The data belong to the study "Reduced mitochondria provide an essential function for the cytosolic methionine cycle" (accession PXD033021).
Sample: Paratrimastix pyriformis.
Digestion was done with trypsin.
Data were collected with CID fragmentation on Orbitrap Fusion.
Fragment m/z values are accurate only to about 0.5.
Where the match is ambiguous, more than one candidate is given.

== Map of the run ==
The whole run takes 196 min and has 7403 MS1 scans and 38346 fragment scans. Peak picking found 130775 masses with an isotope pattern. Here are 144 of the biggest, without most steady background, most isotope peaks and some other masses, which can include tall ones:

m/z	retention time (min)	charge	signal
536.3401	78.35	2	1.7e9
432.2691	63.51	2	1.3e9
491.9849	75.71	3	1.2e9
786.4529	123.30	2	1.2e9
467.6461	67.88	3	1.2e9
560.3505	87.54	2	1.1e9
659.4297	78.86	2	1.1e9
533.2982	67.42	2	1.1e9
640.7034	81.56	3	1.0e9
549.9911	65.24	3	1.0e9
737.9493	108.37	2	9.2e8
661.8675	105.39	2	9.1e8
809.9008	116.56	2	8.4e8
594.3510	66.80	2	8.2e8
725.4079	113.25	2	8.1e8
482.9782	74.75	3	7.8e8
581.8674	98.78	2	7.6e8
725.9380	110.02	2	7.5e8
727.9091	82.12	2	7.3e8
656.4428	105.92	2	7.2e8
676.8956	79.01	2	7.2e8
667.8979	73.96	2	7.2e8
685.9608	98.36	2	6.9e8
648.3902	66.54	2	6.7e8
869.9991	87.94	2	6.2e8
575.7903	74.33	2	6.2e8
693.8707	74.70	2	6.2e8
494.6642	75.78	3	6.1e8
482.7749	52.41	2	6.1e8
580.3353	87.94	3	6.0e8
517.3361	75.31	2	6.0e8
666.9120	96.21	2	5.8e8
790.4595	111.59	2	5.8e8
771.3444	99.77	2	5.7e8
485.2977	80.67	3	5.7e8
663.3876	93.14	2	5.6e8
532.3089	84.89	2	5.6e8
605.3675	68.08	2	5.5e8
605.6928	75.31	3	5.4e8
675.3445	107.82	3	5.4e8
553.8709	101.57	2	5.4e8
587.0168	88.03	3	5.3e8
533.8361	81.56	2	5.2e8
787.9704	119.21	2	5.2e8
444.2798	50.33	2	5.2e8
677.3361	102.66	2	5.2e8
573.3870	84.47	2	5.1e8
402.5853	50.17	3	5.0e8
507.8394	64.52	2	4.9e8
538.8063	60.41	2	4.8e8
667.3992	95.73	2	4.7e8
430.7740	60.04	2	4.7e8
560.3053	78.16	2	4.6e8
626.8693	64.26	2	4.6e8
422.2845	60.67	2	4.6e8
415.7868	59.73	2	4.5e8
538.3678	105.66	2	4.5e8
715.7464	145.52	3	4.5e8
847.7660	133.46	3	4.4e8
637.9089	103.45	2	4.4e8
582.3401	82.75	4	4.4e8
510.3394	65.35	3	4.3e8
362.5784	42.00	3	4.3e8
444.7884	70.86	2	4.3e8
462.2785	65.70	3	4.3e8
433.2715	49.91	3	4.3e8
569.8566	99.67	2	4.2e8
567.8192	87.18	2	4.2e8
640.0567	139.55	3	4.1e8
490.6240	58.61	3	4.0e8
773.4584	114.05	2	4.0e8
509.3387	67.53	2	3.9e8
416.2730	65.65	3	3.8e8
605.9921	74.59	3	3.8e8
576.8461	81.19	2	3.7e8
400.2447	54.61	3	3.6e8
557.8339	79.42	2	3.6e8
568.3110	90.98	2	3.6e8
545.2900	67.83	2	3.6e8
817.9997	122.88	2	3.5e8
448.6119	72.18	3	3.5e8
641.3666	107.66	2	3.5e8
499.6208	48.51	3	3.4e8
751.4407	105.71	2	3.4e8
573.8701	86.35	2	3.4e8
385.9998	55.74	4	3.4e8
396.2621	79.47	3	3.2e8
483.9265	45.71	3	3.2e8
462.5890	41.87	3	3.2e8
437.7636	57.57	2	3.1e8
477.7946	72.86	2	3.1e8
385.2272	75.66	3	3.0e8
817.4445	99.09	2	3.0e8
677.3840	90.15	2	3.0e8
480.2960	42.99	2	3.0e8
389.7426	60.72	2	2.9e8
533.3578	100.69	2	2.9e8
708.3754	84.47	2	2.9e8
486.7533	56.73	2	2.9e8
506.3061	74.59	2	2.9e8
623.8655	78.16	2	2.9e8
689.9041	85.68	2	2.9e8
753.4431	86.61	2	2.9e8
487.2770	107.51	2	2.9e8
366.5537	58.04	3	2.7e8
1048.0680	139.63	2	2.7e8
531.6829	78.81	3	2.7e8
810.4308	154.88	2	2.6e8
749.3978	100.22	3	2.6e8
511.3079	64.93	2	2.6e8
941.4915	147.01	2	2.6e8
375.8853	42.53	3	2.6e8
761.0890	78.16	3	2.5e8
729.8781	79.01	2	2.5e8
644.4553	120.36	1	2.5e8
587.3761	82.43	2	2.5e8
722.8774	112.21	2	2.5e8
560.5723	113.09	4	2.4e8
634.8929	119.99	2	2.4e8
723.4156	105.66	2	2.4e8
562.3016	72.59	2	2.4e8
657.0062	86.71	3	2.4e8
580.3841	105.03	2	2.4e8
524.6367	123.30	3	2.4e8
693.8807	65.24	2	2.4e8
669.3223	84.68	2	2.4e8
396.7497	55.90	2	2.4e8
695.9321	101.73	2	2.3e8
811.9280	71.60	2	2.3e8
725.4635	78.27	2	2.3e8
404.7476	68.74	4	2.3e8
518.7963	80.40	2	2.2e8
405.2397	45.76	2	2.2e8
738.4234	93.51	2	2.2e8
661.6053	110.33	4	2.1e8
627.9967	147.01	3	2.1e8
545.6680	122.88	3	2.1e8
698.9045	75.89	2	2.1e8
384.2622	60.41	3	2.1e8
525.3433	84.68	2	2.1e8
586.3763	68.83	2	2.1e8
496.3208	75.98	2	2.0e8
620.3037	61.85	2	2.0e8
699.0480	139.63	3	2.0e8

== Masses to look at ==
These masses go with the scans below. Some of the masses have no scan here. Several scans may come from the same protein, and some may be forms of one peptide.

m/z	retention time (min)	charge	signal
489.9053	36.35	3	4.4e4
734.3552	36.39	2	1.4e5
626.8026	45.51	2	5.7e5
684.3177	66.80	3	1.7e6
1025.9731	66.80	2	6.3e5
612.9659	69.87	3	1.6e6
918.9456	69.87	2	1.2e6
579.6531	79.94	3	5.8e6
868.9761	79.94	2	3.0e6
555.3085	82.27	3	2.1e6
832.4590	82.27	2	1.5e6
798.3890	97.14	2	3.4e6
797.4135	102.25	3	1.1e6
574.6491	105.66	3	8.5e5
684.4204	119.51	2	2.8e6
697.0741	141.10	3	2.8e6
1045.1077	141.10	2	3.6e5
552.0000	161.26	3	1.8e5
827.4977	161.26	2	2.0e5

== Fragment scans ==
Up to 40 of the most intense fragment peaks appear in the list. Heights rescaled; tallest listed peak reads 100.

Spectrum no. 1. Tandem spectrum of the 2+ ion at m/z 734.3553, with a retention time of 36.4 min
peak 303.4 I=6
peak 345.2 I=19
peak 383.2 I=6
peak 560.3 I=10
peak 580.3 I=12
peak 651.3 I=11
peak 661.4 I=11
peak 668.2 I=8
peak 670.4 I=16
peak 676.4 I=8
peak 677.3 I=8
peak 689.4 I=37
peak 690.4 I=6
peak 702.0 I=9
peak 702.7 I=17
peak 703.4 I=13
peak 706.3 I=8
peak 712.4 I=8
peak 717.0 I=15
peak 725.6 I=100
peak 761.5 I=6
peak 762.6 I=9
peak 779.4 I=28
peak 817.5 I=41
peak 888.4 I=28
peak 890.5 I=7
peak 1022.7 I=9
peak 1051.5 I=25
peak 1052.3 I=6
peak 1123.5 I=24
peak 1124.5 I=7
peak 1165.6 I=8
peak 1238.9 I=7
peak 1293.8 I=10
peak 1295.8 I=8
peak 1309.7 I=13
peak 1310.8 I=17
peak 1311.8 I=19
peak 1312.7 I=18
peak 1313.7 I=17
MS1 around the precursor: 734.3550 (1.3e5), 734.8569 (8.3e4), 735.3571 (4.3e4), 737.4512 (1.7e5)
Call: (+229.16)-DTNEQAYNQR 0.99
Protein: Replication protein A subunit (PAPYR_1678, A0ABQ8UX76)
Fragment annotation:
ion	m/z
precursor-H2O++	725.6
b5+	817.5
b4+	689.4
b6+	888.4
y6+	779.4
b7+	1051.5
y9+	1123.5
b1+	345.2
y4+	580.3
y5+	651.3
a4+	661.4
b3+	560.3
b8+	1165.6
y9+ isotope	1124.5
y7-H2O+	890.5
b7+ isotope	1052.3
b4+ isotope	690.4

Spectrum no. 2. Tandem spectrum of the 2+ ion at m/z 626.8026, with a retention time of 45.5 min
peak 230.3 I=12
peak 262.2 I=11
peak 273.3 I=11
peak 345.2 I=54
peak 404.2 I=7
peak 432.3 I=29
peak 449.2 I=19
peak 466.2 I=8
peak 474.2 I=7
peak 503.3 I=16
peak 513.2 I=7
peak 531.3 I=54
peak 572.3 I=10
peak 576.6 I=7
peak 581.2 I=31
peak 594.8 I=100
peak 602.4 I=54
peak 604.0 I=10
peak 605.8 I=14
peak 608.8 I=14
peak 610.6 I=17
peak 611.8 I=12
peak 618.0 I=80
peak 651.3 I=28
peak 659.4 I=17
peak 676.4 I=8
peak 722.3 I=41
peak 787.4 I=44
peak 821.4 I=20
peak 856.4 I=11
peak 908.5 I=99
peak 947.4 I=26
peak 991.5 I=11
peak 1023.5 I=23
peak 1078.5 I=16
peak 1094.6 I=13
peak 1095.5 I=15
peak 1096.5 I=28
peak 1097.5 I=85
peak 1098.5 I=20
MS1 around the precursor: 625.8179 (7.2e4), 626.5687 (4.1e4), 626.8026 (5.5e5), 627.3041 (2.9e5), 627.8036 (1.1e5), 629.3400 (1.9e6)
Call: (+229.16)-DSVAGQC(+57.02)MR 0.99
Protein: COMM domain-containing protein 5 (PAPYR_156, A0ABQ8UWU2)
Fragment annotation:
ion	m/z
y8+	908.5
precursor-H2O++	618.0
b1+	345.2
b4+	602.4
b3+	531.3
b6+	787.4
y6+	722.3
b2+	432.3
y5+	651.3
b7+	947.4
y7+	821.4
y3-NH3+	449.2
b5+	659.4
a3+	503.3
b8+	1078.5
y3+	466.2
a2+	404.2
b3-H2O+	513.2

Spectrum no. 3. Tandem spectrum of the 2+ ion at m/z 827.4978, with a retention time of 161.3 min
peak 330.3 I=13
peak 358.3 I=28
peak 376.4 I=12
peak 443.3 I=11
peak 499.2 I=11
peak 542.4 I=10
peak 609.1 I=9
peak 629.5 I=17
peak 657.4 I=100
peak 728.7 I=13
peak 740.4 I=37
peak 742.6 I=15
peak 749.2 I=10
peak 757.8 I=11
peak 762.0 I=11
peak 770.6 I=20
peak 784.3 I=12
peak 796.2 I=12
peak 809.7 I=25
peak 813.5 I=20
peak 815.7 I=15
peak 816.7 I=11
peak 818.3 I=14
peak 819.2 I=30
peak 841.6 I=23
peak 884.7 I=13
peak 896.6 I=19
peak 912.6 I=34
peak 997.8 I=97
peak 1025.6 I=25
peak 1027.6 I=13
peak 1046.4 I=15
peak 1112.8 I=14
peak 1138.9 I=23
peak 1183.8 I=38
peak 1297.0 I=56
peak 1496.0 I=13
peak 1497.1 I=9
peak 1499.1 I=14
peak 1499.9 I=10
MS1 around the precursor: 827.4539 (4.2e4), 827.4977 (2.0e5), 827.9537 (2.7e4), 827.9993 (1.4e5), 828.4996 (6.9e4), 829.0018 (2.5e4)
Call: (+229.16)-QLADLAALLLNNR 0.99
Protein: TPR protein (PAPYR_2974, A0ABQ8UNH7)
Fragment annotation:
ion	m/z
b4+	657.4
y9+	997.8
y12+	1297.0
y11+	1183.8
b7+	912.6
b1+	358.3
b8+	1025.6
b9+	1138.9
b6+	841.6
y7+	813.5
b5+	770.6
y5+	629.5
y6+	742.6
y10+	1112.8
a1+	330.3
y8+	884.7
a2+ or y8++	443.3
b3+	542.4

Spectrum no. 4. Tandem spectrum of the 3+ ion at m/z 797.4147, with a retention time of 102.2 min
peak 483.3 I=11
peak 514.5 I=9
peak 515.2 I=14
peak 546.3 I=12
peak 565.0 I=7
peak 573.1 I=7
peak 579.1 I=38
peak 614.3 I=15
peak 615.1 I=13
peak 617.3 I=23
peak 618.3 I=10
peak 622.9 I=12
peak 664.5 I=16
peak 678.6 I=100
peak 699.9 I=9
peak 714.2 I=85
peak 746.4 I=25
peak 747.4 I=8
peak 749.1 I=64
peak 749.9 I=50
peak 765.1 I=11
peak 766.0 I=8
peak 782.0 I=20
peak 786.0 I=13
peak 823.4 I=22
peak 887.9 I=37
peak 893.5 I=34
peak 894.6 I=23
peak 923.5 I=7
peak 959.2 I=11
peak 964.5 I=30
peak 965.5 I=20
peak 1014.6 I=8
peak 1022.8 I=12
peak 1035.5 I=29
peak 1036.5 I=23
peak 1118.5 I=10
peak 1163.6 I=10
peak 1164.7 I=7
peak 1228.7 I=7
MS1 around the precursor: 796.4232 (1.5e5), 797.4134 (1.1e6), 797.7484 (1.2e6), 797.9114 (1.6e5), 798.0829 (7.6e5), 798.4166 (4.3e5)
Call: (+229.16)-LREEAAEQAQAAFEAAQATR 0.99
Protein: WW domain-binding protein 4 (PAPYR_11147, A0ABQ8U4D9)
Fragment annotation:
ion	m/z
b10++	678.6
b11++	714.2
b12++	749.1
b8++	579.1
b14++	887.9
y8+	893.5
y9+	964.5
y10+	1035.5
y7+	746.4
y6+	617.3
y8+ isotope	894.6
y10+ isotope	1036.5
b13++	823.4
y9+ isotope	965.5
y15++	782.0
b9++	614.3
y5+	546.3
b17++	1022.8
y11+	1163.6
y6+ isotope	618.3
y7+ isotope	747.4
y11+ isotope	1164.7

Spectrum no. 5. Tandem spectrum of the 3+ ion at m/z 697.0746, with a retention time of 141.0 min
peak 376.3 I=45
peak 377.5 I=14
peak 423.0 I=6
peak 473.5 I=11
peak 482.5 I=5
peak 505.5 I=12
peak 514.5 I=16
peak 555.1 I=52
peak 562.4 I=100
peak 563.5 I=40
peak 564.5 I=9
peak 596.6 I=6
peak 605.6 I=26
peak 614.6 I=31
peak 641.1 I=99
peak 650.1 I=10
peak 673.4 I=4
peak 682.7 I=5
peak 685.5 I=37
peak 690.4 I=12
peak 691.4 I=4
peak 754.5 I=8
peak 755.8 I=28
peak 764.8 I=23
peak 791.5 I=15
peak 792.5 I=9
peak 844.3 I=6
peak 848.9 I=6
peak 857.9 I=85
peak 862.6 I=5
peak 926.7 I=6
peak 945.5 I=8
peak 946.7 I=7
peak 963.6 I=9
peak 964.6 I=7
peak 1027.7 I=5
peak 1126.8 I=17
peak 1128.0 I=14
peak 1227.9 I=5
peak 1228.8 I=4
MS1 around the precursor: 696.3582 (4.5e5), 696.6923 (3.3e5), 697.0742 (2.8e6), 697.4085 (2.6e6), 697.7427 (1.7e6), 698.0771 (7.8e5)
Call: (+229.16)-LGQLLGDTVTATQWK(+229.16) 0.99
Protein: COMM domain-containing protein 5 (PAPYR_156, A0ABQ8UWU2)
Fragment annotation:
ion	m/z
y2+	562.4
b11-H2O++	641.1
b14++	857.9
b9-H2O++	555.1
y1+	376.3
y2+ isotope	563.5
b10++	614.6
b10-H2O++	605.6
b13++	764.8
b9+	1126.8
b8++	514.5
y4+	791.5
y1+ isotope	377.5
b9+ isotope	1128.0
b8-H2O++	505.5
y3+	690.4
b11++	650.1
y4+ isotope	792.5
y6+	963.6
y6-H2O+	945.5
b5+	754.5
y6+ isotope	964.6
b7+	926.7
y6++	482.5
y5+	862.6
b8+	1027.7
b10+	1227.9
y3-NH3+	673.4
b10+ isotope	1228.8

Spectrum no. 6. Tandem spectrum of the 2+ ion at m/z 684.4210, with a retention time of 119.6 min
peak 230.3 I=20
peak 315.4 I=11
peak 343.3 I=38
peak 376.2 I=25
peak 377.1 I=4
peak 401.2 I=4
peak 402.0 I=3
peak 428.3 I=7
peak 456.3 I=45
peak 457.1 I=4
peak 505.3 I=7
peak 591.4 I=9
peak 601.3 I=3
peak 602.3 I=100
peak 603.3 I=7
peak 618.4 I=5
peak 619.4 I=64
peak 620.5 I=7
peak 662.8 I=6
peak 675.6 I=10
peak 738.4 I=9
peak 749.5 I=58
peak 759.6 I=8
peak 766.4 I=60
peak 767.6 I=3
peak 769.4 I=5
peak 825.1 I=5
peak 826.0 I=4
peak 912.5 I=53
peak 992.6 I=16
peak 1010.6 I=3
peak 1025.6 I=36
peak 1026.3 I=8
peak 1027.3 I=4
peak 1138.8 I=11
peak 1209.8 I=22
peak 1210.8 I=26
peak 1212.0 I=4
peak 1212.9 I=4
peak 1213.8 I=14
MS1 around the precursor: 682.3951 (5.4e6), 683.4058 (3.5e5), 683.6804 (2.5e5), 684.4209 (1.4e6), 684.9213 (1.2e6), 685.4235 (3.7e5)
Call: (+229.16)-LLYFPEK(+229.16) 0.99
Protein: Serine protease (PAPYR_8003, A0ABQ8UD34)
Fragment annotation:
ion	m/z
y3+	602.3
b3+	619.4
b4+	766.4
y4+	749.5
y5+	912.5
b2+	456.3
b1+	343.3
y6+	1025.6
y1+	376.2
b6+	992.6
a1+	315.4
precursor-H2O++	675.6
a4+	738.4
a3+	591.4
a2+	428.3
y2+	505.3
b3+ isotope	620.5
y3+ isotope	603.3
y1+ isotope	377.1
b3-H2O+	601.3
b4+ isotope	767.6

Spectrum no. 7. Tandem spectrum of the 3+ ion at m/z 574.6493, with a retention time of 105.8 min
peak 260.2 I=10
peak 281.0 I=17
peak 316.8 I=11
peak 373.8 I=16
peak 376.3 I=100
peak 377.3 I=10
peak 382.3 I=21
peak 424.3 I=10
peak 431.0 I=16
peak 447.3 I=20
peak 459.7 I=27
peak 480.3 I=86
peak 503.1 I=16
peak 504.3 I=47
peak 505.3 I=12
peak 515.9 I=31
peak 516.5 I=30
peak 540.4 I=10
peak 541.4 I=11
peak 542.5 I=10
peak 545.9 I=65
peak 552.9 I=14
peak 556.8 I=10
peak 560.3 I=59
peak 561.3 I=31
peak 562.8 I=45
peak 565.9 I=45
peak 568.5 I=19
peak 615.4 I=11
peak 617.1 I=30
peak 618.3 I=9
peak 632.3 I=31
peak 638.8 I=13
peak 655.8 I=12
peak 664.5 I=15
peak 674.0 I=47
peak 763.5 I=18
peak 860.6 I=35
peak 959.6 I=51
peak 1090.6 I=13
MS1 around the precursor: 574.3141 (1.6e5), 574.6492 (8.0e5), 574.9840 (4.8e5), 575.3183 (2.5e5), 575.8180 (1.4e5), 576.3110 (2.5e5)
Call: (+229.16)-AMGIEQ(+0.98)VMQQK(+229.16) 0.80 / other 0.20
Protein: Eukaryotic translation initiation factor 5A (PAPYR_5314, A0ABQ8UHU4), if the peptide is right
Fragment annotation:
ion	m/z
y1+	376.3
b7++	480.3
b8++	545.9
b7+	959.6
b10++	674.0
y2+	504.3
b6+	860.6
y3+	632.3
y8++	617.1
y4++	382.3
y4+	763.5
b6++	431.0
b8+	1090.6
y2+ isotope	505.3
y3-NH3+	615.4
y3++	316.8
y1+ isotope	377.3

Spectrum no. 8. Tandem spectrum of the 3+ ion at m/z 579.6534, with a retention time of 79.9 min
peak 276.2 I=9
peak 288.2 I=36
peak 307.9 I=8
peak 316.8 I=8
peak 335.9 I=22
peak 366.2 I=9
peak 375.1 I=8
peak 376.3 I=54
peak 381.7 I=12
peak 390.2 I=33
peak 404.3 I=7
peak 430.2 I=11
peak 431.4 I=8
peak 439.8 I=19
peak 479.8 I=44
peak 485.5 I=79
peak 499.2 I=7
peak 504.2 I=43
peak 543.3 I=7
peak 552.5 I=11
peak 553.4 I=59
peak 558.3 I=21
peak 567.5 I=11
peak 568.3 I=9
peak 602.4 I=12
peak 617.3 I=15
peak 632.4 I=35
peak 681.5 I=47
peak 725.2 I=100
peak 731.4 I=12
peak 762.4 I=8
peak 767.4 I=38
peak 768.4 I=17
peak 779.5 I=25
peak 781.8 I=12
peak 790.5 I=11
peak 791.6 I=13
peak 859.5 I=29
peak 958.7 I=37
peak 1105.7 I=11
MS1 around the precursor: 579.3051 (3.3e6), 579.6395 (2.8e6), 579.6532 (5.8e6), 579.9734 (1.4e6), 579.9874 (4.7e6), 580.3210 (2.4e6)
Call: (+229.16)-AMGIEQVM(+15.99)QQK(+229.16) 0.99
Protein: Eukaryotic translation initiation factor 5A (PAPYR_5314, A0ABQ8UHU4)
Fragment annotation:
ion	m/z
b8++	553.4
y1+	376.3
b10++	681.5
b7++	479.8
y6++ or y2+	504.2
y3+	632.4
y4++	390.2
b6+	859.5
y4+	779.5
y5++	439.8
b9++	617.3
b5+	731.4
b4+	602.4
b6++	430.2
b8+	1105.7
b5++	366.2
y3++	316.8
y4-NH3+	762.4
a2+	404.3

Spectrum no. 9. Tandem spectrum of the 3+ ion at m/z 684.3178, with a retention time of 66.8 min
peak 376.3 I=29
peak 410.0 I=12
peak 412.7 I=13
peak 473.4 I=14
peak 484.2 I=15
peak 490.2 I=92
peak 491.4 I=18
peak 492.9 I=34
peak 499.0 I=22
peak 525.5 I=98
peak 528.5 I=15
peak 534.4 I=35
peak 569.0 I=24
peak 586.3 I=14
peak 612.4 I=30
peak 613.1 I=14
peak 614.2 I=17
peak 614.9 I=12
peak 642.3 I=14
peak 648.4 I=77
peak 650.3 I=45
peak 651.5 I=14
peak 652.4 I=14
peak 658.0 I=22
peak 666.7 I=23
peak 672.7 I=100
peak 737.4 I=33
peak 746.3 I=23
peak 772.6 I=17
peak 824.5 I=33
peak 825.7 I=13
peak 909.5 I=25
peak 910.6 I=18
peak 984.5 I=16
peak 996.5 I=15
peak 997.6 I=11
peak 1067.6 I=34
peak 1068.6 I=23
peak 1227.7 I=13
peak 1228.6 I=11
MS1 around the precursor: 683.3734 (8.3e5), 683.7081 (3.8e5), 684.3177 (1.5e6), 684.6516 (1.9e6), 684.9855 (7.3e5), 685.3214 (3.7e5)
Call: (+229.16)-ENIC(+57.02)YSAC(+57.02)SSC(+57.02)NK(+229.16) 0.99
Protein: Replication protein A subunit (PAPYR_1678, A0ABQ8UX76)
Fragment annotation:
ion	m/z
b7-H2O++	525.5
y2+	490.2
y3+	650.3
b7++	534.4
y6++	492.9
b7+	1067.6
y4+	737.4
y5+	824.5
y1+	376.3
b5+	909.5
b4+	746.3
b7+ isotope	1068.6
b9++	658.0
b6++	499.0
y2+ isotope	491.4
b5+ isotope	910.6
b11-H2O++	772.6
b8++	614.2
y6+	984.5
y7++	528.5
b6+	996.5
b3+	586.3
y3+ isotope	651.5
b2+	473.4
y5+ isotope	825.7
y5++	412.7
b8+	1227.7
b6+ isotope	997.6
b8+ isotope	1228.6

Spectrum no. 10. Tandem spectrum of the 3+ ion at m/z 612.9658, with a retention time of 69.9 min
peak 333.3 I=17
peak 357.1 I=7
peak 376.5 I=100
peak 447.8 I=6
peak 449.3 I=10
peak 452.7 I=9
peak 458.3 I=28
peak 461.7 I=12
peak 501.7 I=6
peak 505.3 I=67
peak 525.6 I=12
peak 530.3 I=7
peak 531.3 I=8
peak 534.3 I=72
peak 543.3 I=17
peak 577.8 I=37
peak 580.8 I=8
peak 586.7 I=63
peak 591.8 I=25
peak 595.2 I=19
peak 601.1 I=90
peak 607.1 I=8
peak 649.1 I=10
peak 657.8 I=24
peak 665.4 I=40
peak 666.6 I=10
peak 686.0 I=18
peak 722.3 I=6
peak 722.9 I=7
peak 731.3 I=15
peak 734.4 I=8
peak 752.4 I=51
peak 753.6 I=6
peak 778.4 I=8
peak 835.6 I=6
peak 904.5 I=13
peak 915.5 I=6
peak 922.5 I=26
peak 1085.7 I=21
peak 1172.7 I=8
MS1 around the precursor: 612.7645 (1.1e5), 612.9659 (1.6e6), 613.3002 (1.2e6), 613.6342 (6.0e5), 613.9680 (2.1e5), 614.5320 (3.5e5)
Call: (+229.16)-AFESNGSYSC(+57.02)EK(+229.16) 0.99
Protein: Replication protein A subunit (PAPYR_1678, A0ABQ8UX76)
Fragment annotation:
ion	m/z
y1+	376.5
b8-H2O++	534.3
y2+	505.3
b9++	586.7
y4+	752.4
y3+	665.4
b9-H2O++	577.8
y5++	458.3
b7+	922.5
b10-H2O++	657.8
b8+	1085.7
y3++	333.3
b8++	543.3
b11++	731.3
b7-H2O+	904.5
b7++	461.7
b7-H2O++	452.7
y4-H2O+	734.4
b9+	1172.7
b5+	778.4
precursor-H2O+++	607.1
y7++	530.3
b11-H2O++	722.3
y6++	501.7
y5+	915.5
b6+	835.6
y4+ isotope	753.6

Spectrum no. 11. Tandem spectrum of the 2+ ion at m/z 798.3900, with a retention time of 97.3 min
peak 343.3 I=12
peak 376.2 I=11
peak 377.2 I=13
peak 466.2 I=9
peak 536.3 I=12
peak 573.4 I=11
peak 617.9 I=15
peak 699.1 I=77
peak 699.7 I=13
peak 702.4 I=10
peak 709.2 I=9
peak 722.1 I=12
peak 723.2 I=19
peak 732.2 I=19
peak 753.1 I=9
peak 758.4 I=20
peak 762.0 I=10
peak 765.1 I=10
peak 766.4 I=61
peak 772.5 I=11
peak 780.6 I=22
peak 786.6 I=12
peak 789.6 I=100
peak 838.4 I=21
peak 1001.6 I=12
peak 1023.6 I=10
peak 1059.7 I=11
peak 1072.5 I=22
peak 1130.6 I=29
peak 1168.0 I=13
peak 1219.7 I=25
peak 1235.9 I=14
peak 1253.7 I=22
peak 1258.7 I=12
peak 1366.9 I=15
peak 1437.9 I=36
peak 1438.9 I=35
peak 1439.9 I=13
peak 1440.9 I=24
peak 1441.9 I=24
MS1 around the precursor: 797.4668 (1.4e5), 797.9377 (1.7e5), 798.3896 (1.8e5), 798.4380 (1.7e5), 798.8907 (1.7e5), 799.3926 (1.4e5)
Call: (+229.16)-FFGQEYEQYR 0.99
Protein: Protein-S-isoprenylcysteine O-methyltransferase (PAPYR_3838, A0ABQ8ULQ5)
Fragment annotation:
ion	m/z
precursor-H2O++	789.6
b7+	1130.6
y9+	1219.7
y8+	1072.5
b5+	838.4
y5+	758.4
b1+	377.2
b8+	1258.7
b6+	1001.6
y3+	466.2

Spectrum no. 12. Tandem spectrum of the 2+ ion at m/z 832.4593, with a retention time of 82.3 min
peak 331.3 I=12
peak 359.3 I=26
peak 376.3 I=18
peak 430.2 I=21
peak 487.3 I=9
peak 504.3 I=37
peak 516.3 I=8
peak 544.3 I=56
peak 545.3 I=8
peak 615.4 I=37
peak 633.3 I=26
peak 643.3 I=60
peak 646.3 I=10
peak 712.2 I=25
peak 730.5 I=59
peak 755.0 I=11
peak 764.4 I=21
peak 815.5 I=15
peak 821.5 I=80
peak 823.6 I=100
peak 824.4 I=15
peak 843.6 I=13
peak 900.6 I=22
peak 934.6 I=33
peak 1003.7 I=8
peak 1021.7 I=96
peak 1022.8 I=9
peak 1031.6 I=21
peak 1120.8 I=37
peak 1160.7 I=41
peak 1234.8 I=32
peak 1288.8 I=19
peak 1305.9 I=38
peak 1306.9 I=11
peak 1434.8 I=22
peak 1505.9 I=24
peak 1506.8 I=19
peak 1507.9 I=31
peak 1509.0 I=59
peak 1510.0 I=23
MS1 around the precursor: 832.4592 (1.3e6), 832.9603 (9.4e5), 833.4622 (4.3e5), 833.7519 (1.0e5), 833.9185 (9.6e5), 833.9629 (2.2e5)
Call: (+229.16)-EANVSLGMEQK(+229.16) 0.99
Protein: COMM domain-containing protein 5 (PAPYR_156, A0ABQ8UWU2)
Fragment annotation:
ion	m/z
precursor-H2O++	823.6
y7+	1021.7
y5+	821.5
b4+	643.3
b5+	730.5
b3+	544.3
b9+	1160.7
y10+	1305.9
y2+	504.3
y8+	1120.8
a4+ or y3-H2O+	615.4
y6+	934.6
y9+	1234.8
y3+	633.3
b1+	359.3
b5-H2O+	712.2
b7+	900.6
y4+	764.4
b2+	430.2
b8+	1031.6
b10+ or y10-NH3+	1288.8
y1+	376.3
a6+	815.5
precursor-NH3++	824.4
b6+	843.6
a1+	331.3
y10+ isotope	1306.9
y2-NH3+	487.3
y7+ isotope	1022.8
y7-H2O+ or a8+	1003.7
a3+	516.3
b3+ isotope	545.3

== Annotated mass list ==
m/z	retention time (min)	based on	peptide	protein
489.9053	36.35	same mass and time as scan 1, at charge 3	(+229.16)-DTNEQAYNQR	Replication protein A subunit (A0ABQ8UX76)
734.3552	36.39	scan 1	(+229.16)-DTNEQAYNQR	Replication protein A subunit (A0ABQ8UX76)
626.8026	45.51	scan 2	(+229.16)-DSVAGQC(+57.02)MR	COMM domain-containing protein 5 (A0ABQ8UWU2)
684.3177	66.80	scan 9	(+229.16)-ENIC(+57.02)YSAC(+57.02)SSC(+57.02)NK(+229.16)	Replication protein A subunit (A0ABQ8UX76)
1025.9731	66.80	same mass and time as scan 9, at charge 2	(+229.16)-ENIC(+57.02)YSAC(+57.02)SSC(+57.02)NK(+229.16)	Replication protein A subunit (A0ABQ8UX76)
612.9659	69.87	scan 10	(+229.16)-AFESNGSYSC(+57.02)EK(+229.16)	Replication protein A subunit (A0ABQ8UX76)
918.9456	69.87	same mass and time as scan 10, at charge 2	(+229.16)-AFESNGSYSC(+57.02)EK(+229.16)	Replication protein A subunit (A0ABQ8UX76)
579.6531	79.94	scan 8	(+229.16)-AMGIEQVM(+15.99)QQK(+229.16)	Eukaryotic translation initiation factor 5A (A0ABQ8UHU4)
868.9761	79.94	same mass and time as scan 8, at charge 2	(+229.16)-AMGIEQVM(+15.99)QQK(+229.16)	Eukaryotic translation initiation factor 5A (A0ABQ8UHU4)
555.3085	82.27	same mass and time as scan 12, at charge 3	(+229.16)-EANVSLGMEQK(+229.16)	COMM domain-containing protein 5 (A0ABQ8UWU2)
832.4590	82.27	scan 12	(+229.16)-EANVSLGMEQK(+229.16)	COMM domain-containing protein 5 (A0ABQ8UWU2)
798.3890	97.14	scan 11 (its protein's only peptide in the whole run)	(+229.16)-FFGQEYEQYR	Protein-S-isoprenylcysteine O-methyltransferase (A0ABQ8ULQ5) (rests on one peptide)
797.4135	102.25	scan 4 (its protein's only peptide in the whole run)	(+229.16)-LREEAAEQAQAAFEAAQATR	WW domain-binding protein 4 (A0ABQ8U4D9) (rests on one peptide)
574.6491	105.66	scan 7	(+229.16)-AMGIEQ(+0.98)VMQQK(+229.16) (uncertain)	Eukaryotic translation initiation factor 5A (A0ABQ8UHU4), if the peptide is right
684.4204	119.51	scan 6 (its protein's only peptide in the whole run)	(+229.16)-LLYFPEK(+229.16)	Serine protease (A0ABQ8UD34) (rests on one peptide)
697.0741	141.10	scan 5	(+229.16)-LGQLLGDTVTATQWK(+229.16)	COMM domain-containing protein 5 (A0ABQ8UWU2)
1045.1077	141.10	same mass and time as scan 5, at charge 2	(+229.16)-LGQLLGDTVTATQWK(+229.16)	COMM domain-containing protein 5 (A0ABQ8UWU2)
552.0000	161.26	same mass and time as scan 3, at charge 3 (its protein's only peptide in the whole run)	(+229.16)-QLADLAALLLNNR	TPR protein (A0ABQ8UNH7) (rests on one peptide)
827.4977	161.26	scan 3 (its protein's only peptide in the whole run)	(+229.16)-QLADLAALLLNNR	TPR protein (A0ABQ8UNH7) (rests on one peptide)

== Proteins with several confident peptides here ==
- Scans 1, 9 and 10: 3 peptides of Replication protein A subunit (PAPYR_1678, A0ABQ8UX76). These scans cover residues 1769-1781, 1783-1794 and 1847-1856 of its 1922 residues.
- Scans 2, 5 and 12: 3 peptides of COMM domain-containing protein 5 (PAPYR_156, A0ABQ8UWU2). These scans cover residues 25-39, 62-72 and 141-149 of its 226 residues.